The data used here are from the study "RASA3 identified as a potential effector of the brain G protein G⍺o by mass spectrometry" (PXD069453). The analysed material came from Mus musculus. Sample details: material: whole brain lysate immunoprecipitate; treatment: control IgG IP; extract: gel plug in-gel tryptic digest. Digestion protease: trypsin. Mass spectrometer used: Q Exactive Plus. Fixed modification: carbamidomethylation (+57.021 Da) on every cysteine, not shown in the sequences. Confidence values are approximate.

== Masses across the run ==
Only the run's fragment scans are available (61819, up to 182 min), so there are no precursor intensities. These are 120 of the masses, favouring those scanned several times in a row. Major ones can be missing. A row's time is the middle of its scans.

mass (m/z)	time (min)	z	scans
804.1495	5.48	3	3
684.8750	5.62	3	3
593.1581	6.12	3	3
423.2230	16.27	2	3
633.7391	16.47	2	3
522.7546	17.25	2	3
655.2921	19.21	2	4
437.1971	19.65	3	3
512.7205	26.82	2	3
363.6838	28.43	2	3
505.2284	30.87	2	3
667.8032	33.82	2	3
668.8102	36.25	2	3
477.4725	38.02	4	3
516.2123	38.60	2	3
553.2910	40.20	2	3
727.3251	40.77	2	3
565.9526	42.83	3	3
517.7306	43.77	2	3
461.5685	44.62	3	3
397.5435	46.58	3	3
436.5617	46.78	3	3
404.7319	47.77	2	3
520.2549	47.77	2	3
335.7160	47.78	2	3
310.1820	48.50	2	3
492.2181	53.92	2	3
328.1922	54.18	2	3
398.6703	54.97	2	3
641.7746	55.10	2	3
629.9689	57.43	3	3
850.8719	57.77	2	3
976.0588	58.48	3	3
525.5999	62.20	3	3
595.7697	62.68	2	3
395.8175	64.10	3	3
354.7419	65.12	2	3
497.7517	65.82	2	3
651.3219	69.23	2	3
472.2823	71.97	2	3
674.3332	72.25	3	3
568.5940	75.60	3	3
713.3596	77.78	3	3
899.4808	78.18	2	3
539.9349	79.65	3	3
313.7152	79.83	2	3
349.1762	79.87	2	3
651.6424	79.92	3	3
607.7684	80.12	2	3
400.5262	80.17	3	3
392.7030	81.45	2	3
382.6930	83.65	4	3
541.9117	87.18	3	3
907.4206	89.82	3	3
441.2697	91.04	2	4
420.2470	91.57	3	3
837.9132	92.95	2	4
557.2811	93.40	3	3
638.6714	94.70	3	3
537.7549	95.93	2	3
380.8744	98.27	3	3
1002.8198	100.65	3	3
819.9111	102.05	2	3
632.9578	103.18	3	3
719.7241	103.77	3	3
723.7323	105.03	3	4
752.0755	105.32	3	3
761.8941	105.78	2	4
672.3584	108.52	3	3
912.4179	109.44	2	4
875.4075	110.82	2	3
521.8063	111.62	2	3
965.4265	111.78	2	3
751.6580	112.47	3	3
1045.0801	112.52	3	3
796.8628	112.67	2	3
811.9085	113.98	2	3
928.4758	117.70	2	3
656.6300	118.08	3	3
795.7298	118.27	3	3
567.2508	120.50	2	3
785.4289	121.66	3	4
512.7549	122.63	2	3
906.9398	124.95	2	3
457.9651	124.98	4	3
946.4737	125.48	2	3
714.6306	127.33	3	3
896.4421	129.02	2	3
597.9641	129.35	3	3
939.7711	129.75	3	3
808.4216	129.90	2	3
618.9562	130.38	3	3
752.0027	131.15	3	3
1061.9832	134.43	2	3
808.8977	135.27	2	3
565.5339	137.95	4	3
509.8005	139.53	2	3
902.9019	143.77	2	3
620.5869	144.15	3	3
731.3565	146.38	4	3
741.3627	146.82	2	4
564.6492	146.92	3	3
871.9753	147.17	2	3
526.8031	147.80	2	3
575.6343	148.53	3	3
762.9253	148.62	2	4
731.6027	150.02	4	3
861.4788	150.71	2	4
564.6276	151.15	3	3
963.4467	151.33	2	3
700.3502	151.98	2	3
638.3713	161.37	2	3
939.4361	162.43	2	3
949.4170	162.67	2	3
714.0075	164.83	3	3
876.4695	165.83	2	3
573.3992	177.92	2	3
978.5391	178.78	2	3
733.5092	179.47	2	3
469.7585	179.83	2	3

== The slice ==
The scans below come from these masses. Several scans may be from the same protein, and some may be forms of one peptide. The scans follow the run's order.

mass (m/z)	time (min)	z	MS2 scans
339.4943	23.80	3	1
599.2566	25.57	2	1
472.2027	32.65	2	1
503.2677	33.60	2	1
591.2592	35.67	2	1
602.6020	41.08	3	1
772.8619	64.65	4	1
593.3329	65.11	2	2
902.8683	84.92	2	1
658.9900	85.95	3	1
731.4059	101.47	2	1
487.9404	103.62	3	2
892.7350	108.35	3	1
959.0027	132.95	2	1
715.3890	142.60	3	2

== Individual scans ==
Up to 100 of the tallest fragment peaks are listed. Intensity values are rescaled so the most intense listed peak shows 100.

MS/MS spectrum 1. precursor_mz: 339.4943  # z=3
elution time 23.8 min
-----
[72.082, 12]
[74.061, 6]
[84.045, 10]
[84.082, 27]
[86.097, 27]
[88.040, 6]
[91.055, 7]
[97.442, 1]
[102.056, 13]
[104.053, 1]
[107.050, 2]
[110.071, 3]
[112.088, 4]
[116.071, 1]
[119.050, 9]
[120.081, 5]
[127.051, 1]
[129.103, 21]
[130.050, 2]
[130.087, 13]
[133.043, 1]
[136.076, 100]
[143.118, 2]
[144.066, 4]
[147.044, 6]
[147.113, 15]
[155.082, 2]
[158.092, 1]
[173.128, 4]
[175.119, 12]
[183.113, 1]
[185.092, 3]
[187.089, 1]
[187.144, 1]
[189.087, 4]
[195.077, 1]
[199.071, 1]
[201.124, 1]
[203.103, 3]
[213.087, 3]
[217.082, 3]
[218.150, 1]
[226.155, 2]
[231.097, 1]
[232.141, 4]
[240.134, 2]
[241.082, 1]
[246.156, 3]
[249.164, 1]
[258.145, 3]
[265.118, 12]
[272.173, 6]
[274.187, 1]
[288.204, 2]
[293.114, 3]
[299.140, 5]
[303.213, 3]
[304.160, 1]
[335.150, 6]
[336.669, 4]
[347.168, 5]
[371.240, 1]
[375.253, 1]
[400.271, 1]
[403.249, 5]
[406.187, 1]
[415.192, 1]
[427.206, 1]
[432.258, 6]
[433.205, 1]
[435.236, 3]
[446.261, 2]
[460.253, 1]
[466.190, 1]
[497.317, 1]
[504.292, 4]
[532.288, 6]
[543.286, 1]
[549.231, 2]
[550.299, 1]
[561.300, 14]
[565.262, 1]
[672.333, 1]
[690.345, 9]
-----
Fragment annotation:
136.076	imm(Y)
84.082	imm(K-17)
129.103	y1-18
147.113	y1
561.300	y4
130.087	y1-17
102.056	imm(E)
84.045	imm(E-18)
690.345	y5
432.258	y3
74.061	y1^2
299.140	a2
336.669	y5-18^2
112.088	imm(R-17)
303.213	y2
415.192	internal EER
672.333	y5-18
543.286	y4-18
427.206	y6^2
Likeliest peptide: YYEEERK
P(correct): 99%
Source protein: LIM and calponin homology domains-containing protein 1 (Limch1, Q3UH68)

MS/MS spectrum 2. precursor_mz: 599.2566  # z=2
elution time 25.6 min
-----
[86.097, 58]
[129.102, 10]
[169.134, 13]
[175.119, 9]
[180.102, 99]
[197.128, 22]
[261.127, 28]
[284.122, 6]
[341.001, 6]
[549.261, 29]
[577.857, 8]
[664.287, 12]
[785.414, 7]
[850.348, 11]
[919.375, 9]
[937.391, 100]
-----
Fragment annotation:
937.391	y9
86.097	imm(L/I)
549.261	y5
261.127	b2
197.128	b2-64
664.287	y6
850.348	y8
175.119	y1
919.375	y9-18
Likeliest peptide: LM[Oxidation]SGEDGTSER
P(correct): 99%
Source protein: LIM and calponin homology domains-containing protein 1 (Limch1, Q3UH68)

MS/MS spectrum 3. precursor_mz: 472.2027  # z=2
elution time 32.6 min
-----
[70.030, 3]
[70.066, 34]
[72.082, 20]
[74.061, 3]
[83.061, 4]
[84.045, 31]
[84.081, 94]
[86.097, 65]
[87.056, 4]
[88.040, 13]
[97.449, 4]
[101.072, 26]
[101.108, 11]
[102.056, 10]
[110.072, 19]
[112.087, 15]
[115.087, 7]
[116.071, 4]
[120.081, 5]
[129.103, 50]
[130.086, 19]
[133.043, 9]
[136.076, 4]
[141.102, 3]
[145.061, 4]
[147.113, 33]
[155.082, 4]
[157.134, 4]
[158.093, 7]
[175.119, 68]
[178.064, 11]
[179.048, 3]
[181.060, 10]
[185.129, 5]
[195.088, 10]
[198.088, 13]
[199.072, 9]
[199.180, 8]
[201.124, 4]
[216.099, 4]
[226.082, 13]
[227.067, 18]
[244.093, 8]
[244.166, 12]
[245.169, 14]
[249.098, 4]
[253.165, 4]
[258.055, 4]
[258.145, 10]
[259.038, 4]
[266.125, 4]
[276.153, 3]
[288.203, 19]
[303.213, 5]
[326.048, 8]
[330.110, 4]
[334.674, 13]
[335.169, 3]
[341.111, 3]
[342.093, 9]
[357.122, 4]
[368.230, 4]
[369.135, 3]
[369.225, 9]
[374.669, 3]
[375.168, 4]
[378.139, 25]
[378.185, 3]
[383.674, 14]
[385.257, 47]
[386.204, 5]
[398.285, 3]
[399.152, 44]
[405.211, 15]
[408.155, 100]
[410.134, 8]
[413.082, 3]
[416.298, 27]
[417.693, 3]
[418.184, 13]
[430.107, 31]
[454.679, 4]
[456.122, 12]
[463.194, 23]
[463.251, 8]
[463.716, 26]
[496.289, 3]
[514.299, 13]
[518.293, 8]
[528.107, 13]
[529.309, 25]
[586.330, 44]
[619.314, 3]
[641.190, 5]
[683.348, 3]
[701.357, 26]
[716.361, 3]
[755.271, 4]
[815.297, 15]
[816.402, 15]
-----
Fragment annotation: none
Likeliest peptide: no peptide assigned

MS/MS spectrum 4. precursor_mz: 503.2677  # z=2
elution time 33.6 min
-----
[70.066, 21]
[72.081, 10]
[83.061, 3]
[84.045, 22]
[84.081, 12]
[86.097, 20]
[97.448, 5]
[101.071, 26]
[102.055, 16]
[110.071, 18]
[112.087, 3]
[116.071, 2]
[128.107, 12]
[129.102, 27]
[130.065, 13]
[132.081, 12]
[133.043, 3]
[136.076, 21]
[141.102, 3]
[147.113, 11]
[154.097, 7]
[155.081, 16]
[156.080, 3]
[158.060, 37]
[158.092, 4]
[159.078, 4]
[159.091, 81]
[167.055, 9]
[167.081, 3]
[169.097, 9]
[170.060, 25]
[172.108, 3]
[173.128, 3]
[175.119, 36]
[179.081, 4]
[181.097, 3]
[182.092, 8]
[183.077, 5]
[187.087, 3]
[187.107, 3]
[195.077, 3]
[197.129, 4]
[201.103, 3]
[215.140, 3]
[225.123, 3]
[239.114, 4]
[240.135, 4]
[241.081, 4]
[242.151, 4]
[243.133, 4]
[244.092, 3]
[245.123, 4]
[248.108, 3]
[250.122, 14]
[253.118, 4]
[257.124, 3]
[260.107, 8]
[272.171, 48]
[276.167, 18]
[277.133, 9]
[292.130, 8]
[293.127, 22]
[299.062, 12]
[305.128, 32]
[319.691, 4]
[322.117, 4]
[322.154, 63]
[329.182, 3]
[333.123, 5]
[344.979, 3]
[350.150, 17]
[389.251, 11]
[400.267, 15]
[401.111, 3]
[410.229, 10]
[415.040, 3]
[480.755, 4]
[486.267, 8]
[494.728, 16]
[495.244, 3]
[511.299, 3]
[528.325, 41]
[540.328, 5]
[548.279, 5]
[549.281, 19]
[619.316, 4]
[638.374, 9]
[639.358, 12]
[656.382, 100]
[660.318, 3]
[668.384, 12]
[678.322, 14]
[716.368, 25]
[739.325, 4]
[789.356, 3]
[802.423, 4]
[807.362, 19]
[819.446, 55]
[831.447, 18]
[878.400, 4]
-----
Fragment annotation:
656.382	y5
159.091	imm(W)
322.154	a2
819.446	y6
272.171	y2
528.325	y4
175.119	y1
101.071	imm(Q)
84.045	imm(Q-17)
70.066	imm(P)
136.076	imm(Y)
350.150	b2
400.267	y3
639.358	y5-17
84.081	imm(K-17)
410.229	y6^2
292.130	internal YQ
548.279	internal YQQK
158.092	y1-17
802.423	y6-17
257.124	internal QQ
112.087	imm(R-17)
511.299	y4-17
Likeliest peptide: WYQQKPR
P(correct): 99%
Source protein: Immunoglobulin kappa variable 4-68 (Igkv4-68, A0A0B4J1I7)

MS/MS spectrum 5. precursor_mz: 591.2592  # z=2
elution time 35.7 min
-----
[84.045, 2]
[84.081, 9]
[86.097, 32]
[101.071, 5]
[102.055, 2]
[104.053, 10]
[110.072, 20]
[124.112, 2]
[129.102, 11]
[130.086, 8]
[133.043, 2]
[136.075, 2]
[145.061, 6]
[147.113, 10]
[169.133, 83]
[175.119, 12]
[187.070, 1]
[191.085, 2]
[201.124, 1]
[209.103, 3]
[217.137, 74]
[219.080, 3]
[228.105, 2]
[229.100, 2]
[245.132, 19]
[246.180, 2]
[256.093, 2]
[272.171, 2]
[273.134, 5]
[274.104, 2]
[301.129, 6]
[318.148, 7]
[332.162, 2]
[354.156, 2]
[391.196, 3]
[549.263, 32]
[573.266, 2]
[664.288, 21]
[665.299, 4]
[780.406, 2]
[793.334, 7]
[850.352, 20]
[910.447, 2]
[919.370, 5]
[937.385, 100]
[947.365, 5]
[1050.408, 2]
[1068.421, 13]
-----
Against scan 2, the neutral mass is about 15.99 Da lighter. Shared peaks include scan 2's y1, y5, y6, y8 and y9. Moved by the same mass: scan 2's b2 to 245.132.
Fragment annotation:
937.385	y9
217.137	a2
549.263	y5
86.097	imm(L/I)
664.288	y6
850.352	y8
245.132	b2
1068.421	y10
175.119	y1
104.053	imm(M)
793.334	y7
145.061	internal SG
919.370	y9-18
219.080	internal MS
391.196	y3
274.104	internal SGE
332.162	b3
84.045	imm(E-18)
102.055	imm(E)
1050.408	y10-18
191.085	internal MS-28
256.093	internal SGE-18
187.070	internal GE
Likeliest peptide: LMSGEDGTSER
P(correct): 99%
Source protein: LIM and calponin homology domains-containing protein 1 (Limch1, Q3UH68)

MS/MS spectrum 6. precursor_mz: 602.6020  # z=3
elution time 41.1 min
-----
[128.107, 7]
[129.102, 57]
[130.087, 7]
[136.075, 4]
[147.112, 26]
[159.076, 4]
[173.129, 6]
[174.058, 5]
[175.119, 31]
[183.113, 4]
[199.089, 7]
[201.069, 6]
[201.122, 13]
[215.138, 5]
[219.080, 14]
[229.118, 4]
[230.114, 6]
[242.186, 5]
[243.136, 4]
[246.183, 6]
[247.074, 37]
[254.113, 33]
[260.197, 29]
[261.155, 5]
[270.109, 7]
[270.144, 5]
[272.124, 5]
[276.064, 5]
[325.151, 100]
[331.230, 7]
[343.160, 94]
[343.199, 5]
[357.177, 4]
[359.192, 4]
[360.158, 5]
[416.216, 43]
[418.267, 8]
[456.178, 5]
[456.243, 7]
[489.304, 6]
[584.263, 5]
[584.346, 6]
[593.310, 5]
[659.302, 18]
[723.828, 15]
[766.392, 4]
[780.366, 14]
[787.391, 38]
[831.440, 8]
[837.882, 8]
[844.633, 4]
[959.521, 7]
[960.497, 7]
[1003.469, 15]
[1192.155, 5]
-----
Fragment annotation:
247.074	b2
175.119	y1
659.302	y10^2
723.828	y11^2
780.366	y12^2
219.080	a2
831.440	y6
837.882	y13^2
360.158	b3
Likeliest peptide: MDLENCPDKENERR
P(correct): 90%
Source protein: LIM and calponin homology domains-containing protein 1 (Limch1, Q3UH68)

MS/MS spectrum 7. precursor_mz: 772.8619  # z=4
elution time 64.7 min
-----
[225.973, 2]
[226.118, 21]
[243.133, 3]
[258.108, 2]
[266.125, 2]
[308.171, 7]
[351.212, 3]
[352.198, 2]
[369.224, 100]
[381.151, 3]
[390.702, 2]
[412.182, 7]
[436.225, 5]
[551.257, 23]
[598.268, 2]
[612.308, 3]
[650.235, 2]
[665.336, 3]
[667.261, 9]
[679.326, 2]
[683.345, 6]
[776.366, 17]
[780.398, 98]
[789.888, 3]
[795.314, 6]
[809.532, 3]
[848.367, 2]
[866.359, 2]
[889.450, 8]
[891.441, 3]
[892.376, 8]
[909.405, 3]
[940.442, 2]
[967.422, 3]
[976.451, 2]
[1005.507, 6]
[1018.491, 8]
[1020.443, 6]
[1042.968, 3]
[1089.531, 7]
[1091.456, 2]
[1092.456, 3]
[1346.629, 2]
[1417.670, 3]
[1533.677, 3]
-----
Fragment annotation:
369.224	y3
780.398	y7
551.257	b5
226.118	internal PQ
776.366	b7
667.261	internal PHCGTN
1018.491	b9
889.450	b8
308.171	b3
412.182	internal PAQD
1089.531	b10
1005.507	y9
683.345	y6
436.225	b4
243.133	internal LE
612.308	y5
1417.670	b14
381.151	internal HQD
351.212	y3-18
665.336	y6-18
390.702	y7^2
1346.629	b13
352.198	y3-17
258.108	internal EAG
266.125	internal HQ
Likeliest peptide: GIHQDPQLEAEAGAPHCGTNPQPAQDPPR
P(correct): 99%
Source protein: LIM and calponin homology domains-containing protein 1 (Limch1, Q3UH68)

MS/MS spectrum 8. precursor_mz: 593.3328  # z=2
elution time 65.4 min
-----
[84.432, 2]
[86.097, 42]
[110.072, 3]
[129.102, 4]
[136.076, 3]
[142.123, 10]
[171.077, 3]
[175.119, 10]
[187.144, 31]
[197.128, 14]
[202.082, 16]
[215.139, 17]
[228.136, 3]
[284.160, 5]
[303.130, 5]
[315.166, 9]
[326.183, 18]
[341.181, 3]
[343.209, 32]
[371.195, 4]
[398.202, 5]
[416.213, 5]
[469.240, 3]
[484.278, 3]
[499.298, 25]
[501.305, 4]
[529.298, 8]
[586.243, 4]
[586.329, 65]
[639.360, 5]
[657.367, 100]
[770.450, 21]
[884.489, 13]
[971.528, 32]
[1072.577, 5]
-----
Fragment annotation:
657.367	y7
586.329	y6
86.097	imm(L/I)
971.528	y10
343.209	y3
187.144	a2
499.298	y5
770.450	y8
326.183	y3-17
215.139	b2
202.082	internal SN
197.128	b2-18
884.489	y9
175.119	y1
315.166	internal SNL
529.298	b5
284.160	b3-18
1072.577	y11
398.202	b4-18
416.213	b4
639.360	y7-18
303.130	internal TSN
501.305	a5
228.136	internal NL
341.181	internal SGVP
Likeliest peptide: LTSNLASGVPAR
P(correct): 99%
Source protein: Immunoglobulin kappa variable 4-68 (Igkv4-68, A0A0B4J1I7)

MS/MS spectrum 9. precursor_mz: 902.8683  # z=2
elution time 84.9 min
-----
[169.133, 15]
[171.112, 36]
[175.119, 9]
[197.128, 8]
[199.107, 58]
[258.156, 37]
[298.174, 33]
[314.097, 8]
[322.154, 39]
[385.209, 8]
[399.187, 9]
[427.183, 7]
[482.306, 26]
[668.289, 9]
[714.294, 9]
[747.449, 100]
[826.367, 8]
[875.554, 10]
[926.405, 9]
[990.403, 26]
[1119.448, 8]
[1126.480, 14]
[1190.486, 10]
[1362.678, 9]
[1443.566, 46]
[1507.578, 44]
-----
Fragment annotation:
199.107	b2
1443.566	y13-64
1507.578	y13
322.154	y2
258.156	y2-64
171.112	a2
298.174	b3
990.403	y8
169.133	internal PV-28
1126.480	y10-64
1190.486	y10
668.289	b7-18
926.405	y8-64
399.187	internal PVSD
175.119	y1
1119.448	y9
385.209	b4
197.128	internal PV
Likeliest peptide: TPVSDDAESTSMFDM[Oxidation]R
P(correct): 98%
Source protein: LIM and calponin homology domains-containing protein 1 (Limch1, Q3UH68)

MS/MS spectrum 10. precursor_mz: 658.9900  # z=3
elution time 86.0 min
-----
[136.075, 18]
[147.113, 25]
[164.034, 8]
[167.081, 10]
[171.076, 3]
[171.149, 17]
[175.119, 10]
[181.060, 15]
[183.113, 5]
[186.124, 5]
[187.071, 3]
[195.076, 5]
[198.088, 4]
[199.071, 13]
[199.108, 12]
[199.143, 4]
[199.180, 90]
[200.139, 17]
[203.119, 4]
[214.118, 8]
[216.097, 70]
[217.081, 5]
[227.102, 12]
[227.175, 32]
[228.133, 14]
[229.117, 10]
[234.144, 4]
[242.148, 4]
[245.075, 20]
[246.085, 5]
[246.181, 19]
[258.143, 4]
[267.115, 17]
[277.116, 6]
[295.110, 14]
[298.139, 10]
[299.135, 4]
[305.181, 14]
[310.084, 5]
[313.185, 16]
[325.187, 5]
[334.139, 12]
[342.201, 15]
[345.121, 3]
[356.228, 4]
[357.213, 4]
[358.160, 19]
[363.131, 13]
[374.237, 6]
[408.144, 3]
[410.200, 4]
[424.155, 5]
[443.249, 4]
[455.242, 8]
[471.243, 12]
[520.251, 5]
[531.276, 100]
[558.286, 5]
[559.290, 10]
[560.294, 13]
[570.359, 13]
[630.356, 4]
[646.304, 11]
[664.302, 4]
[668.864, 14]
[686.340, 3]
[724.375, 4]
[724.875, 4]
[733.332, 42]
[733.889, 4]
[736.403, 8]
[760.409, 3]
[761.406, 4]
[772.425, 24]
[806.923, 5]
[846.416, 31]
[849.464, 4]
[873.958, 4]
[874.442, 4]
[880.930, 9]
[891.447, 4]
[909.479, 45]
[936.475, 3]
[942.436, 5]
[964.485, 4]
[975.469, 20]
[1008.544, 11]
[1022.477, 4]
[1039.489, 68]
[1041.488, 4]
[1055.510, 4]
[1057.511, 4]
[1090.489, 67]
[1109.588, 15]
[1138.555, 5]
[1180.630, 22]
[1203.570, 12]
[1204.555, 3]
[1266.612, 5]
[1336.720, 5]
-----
Fragment annotation:
216.097	b2
909.479	y8
147.113	y1
772.425	y7
1180.630	y11
246.181	y2
1109.588	y10
668.864	y13^2
228.133	internal GVA
363.131	b3
199.071	b2-17
570.359	y5
334.139	internal FEG
1008.544	y9
455.242	y8^2
374.237	y3
1336.720	y13
424.155	internal M[Oxidation]FE
806.923	y15^2
325.187	internal PVQ
299.135	b3-64
356.228	y3-18
357.213	y3-17
724.875	y14-17^2
198.088	b2-18
724.375	y14-18^2
345.121	b3-18
Likeliest peptide: SQM[Oxidation]FEGVATVHDSPVQVK
P(correct): 99%
Source protein: LIM and calponin homology domains-containing protein 1 (Limch1, Q3UH68)

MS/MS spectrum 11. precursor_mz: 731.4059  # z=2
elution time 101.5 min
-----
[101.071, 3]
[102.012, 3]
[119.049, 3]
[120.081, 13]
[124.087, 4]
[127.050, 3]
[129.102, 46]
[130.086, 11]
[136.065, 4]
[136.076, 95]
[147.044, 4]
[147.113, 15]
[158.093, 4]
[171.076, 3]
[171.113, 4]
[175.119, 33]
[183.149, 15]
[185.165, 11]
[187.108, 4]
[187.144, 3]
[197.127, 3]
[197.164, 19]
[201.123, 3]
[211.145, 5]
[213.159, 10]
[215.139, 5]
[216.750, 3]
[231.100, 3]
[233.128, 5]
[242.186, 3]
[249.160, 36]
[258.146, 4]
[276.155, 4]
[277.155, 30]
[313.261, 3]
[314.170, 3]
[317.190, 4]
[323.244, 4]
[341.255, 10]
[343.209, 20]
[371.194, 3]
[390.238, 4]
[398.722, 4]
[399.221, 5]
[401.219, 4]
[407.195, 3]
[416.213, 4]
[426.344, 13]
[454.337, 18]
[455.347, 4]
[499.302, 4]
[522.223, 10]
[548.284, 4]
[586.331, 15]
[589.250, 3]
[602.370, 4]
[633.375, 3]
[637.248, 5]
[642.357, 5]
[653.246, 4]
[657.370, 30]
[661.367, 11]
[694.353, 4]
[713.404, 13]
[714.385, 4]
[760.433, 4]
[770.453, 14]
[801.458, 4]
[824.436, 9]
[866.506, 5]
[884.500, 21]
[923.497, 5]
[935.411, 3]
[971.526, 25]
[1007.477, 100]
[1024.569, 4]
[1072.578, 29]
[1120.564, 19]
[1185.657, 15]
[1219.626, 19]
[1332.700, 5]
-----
Compared with scan 8, the neutral mass is about 276.15 Da heavier. The peaks in common include scan 8's y3, y5, y6, y7, y8, y9, y10 and y11.
Fragment annotation:
136.076	imm(Y)
249.160	a2
175.119	y1
657.370	y7
277.155	b2
1072.578	y11
971.526	y10
884.500	y9
343.209	y3
1185.657	y12
586.331	y6
770.453	y8
215.139	internal LT
499.302	y5
158.093	y1-17
390.238	b3
416.213	internal LTSN
187.144	internal LT-28
197.127	internal VP
Likeliest peptide: IYLTSNLASGVPAR
P(correct): 99%
Source protein: Immunoglobulin kappa variable 4-68 (Igkv4-68, A0A0B4J1I7)

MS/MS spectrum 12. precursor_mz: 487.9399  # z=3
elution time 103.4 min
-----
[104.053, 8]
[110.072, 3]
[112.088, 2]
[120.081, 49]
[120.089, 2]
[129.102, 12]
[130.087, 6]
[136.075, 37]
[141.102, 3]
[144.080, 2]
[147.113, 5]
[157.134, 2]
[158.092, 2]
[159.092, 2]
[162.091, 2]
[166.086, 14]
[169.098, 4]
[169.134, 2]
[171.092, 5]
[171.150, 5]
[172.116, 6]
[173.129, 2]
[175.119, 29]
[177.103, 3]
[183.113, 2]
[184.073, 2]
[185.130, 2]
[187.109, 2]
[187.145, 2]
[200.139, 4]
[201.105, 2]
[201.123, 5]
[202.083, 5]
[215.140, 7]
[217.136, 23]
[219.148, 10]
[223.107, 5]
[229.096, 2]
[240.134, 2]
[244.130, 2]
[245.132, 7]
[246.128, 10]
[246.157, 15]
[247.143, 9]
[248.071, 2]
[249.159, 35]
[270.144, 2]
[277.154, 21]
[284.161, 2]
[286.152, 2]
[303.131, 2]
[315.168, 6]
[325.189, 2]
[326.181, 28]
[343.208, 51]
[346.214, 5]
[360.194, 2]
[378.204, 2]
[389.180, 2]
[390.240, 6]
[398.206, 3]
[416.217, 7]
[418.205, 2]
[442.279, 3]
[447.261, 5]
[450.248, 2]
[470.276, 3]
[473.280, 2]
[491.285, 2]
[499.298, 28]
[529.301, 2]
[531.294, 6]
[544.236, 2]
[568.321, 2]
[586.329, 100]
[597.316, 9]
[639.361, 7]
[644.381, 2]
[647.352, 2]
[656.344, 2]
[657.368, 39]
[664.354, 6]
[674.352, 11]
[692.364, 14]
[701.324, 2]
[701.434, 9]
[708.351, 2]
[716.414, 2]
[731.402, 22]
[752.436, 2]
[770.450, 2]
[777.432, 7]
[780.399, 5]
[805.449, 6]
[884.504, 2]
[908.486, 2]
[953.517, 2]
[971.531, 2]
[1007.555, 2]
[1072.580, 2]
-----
Same neutral mass as scan 11, in a different charge state, but 2 min later. The peaks in common include scan 11's y3, y5, y6, y7, y8, y9, y10 and y11.
Fragment annotation:
586.329	y6
343.208	y3
657.368	y7
136.075	imm(Y)
249.159	a2
175.119	y1
326.181	y3-17
499.298	y5
731.402	precursor^2
277.154	b2
246.157	y2
692.364	b6
674.352	b6-18
416.217	internal LTSN
215.140	internal LT
639.361	y7-18
315.168	internal SNL
390.240	b3
805.449	b7
202.083	internal SN
169.098	internal PA
442.279	y4
141.102	internal PA-28
491.285	b4
953.517	y10-18
184.073	internal SN-18
568.321	y6-18
1072.580	y11
112.088	imm(R-17)
185.130	internal LA
770.450	y8
303.131	internal TSN
157.134	internal LA-28
360.194	internal YLT-18
450.248	y13^3
752.436	y8-18
473.280	b4-18
325.189	internal GVPA
378.204	internal YLT
884.504	y9
187.145	internal LT-28
971.531	y10
158.092	y1-17
244.130	internal SGV
Likeliest peptide: IYLTSNLASGVPAR
P(correct): 99%
Source protein: Immunoglobulin kappa variable 4-68 (Igkv4-68, A0A0B4J1I7)

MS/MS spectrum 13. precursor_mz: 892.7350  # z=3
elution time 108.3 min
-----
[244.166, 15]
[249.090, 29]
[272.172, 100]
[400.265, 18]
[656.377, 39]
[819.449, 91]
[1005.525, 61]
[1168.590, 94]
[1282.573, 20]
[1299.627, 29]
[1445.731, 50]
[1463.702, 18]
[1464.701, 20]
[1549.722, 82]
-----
Relative to scan 4, this peptide measures about 1670.66 Da heavier. Shared peaks include scan 4's y2, y3, y5 and y6.
Fragment annotation:
272.172	y2
1168.590	y8
819.449	y6
1549.722	y11
1005.525	y7
656.377	y5
1299.627	y9
249.090	internal TM[Oxidation]
400.265	y3
Likeliest peptide: VTM[Oxidation]TCSASSSVSYMYWYQQKPR
P(correct): 90%
Source protein: Immunoglobulin kappa variable 4-68 (Igkv4-68, A0A0B4J1I7)

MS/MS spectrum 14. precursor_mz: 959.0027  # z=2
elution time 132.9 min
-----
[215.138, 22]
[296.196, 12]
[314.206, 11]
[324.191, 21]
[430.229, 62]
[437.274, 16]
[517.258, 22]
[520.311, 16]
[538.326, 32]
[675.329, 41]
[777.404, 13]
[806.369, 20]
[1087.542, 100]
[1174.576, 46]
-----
Fragment annotation:
1087.542	y11
430.229	y4
1174.576	y12
675.329	y7
215.138	internal LT
517.258	y5
806.369	y8
296.196	internal VLT-18
314.206	internal VLT
Likeliest peptide: GQIVLTQSPALMSASPGEK via the M+3 peak
P(correct): 55%
Other possibilities: GQ[Deamidated]IVLTQSPALMSASPGEK via the M+2 peak 25%; GQIVLTQ[Deamidated]SPALMSASPGEK via the M+2 peak 5%
The 1 Da shift has two readings: isotope or deamidation.
Source protein: Immunoglobulin kappa variable 4-68 (Igkv4-68, A0A0B4J1I7)

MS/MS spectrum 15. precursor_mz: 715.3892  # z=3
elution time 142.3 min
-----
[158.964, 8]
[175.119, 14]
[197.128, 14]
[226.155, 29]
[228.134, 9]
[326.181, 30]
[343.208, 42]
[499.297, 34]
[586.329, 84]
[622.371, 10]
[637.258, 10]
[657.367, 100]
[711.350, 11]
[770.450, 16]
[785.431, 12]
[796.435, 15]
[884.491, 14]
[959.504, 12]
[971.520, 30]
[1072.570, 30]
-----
Relative to scan 12, the neutral mass is about 682.35 Da heavier. Recurring here: that scan's y1, y3, y5, y6, y7, y8, y9 and y10. Moved by the same mass: scan 12's b2 to 959.504 (b8 here), b3 to 1072.570 (b9 here).
Fragment annotation:
657.367	y7
586.329	y6
343.208	y3
499.297	y5
326.181	y3-17
971.520	y10
1072.570	b9
226.155	internal PK
770.450	y8
796.435	b7
197.128	internal VP
884.491	y9
175.119	y1
959.504	b8
785.431	internal PKPWIY
622.371	internal PKPWI
228.134	internal NL
Likeliest peptide: SSPKPWIYLTSNLASGVPAR
P(correct): 99%
Source protein: Immunoglobulin kappa variable 4-68 (Igkv4-68, A0A0B4J1I7)

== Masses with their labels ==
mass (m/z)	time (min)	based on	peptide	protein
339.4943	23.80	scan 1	YYEEERK	Limch1
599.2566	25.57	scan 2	LM[Oxidation]SGEDGTSER	Limch1
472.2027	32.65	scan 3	unknown	-
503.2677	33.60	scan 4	WYQQKPR	Igkv4-68
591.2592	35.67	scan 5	LMSGEDGTSER	Limch1
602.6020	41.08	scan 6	MDLENCPDKENERR	Limch1
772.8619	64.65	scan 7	GIHQDPQLEAEAGAPHCGTNPQPAQDPPR	Limch1
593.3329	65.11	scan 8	LTSNLASGVPAR	Igkv4-68
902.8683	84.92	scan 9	TPVSDDAESTSMFDM[Oxidation]R	Limch1
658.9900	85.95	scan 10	SQM[Oxidation]FEGVATVHDSPVQVK	Limch1
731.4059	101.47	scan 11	IYLTSNLASGVPAR	Igkv4-68
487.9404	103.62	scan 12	IYLTSNLASGVPAR	Igkv4-68
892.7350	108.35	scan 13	VTM[Oxidation]TCSASSSVSYMYWYQQKPR	Igkv4-68
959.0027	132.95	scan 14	GQIVLTQSPALMSASPGEK via the M+3 peak (uncertain)	Igkv4-68
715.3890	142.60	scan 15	SSPKPWIYLTSNLASGVPAR	Igkv4-68

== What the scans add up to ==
- Scans 1, 2, 5, 6, 7, 9 and 10: 6 peptides of LIM and calponin homology domains-containing protein 1 (Limch1, Q3UH68). These scans cover residues 317-332, 395-405, 591-608, 817-823, 858-871 and 913-941 of its 1057 residues.
- Scans 4, 8, 11, 12, 13, 14 and 15: 6 peptides of Immunoglobulin kappa variable 4-68 (Igkv4-68, A0A0B4J1I7). These scans cover residues 22-82 of its 117 residues.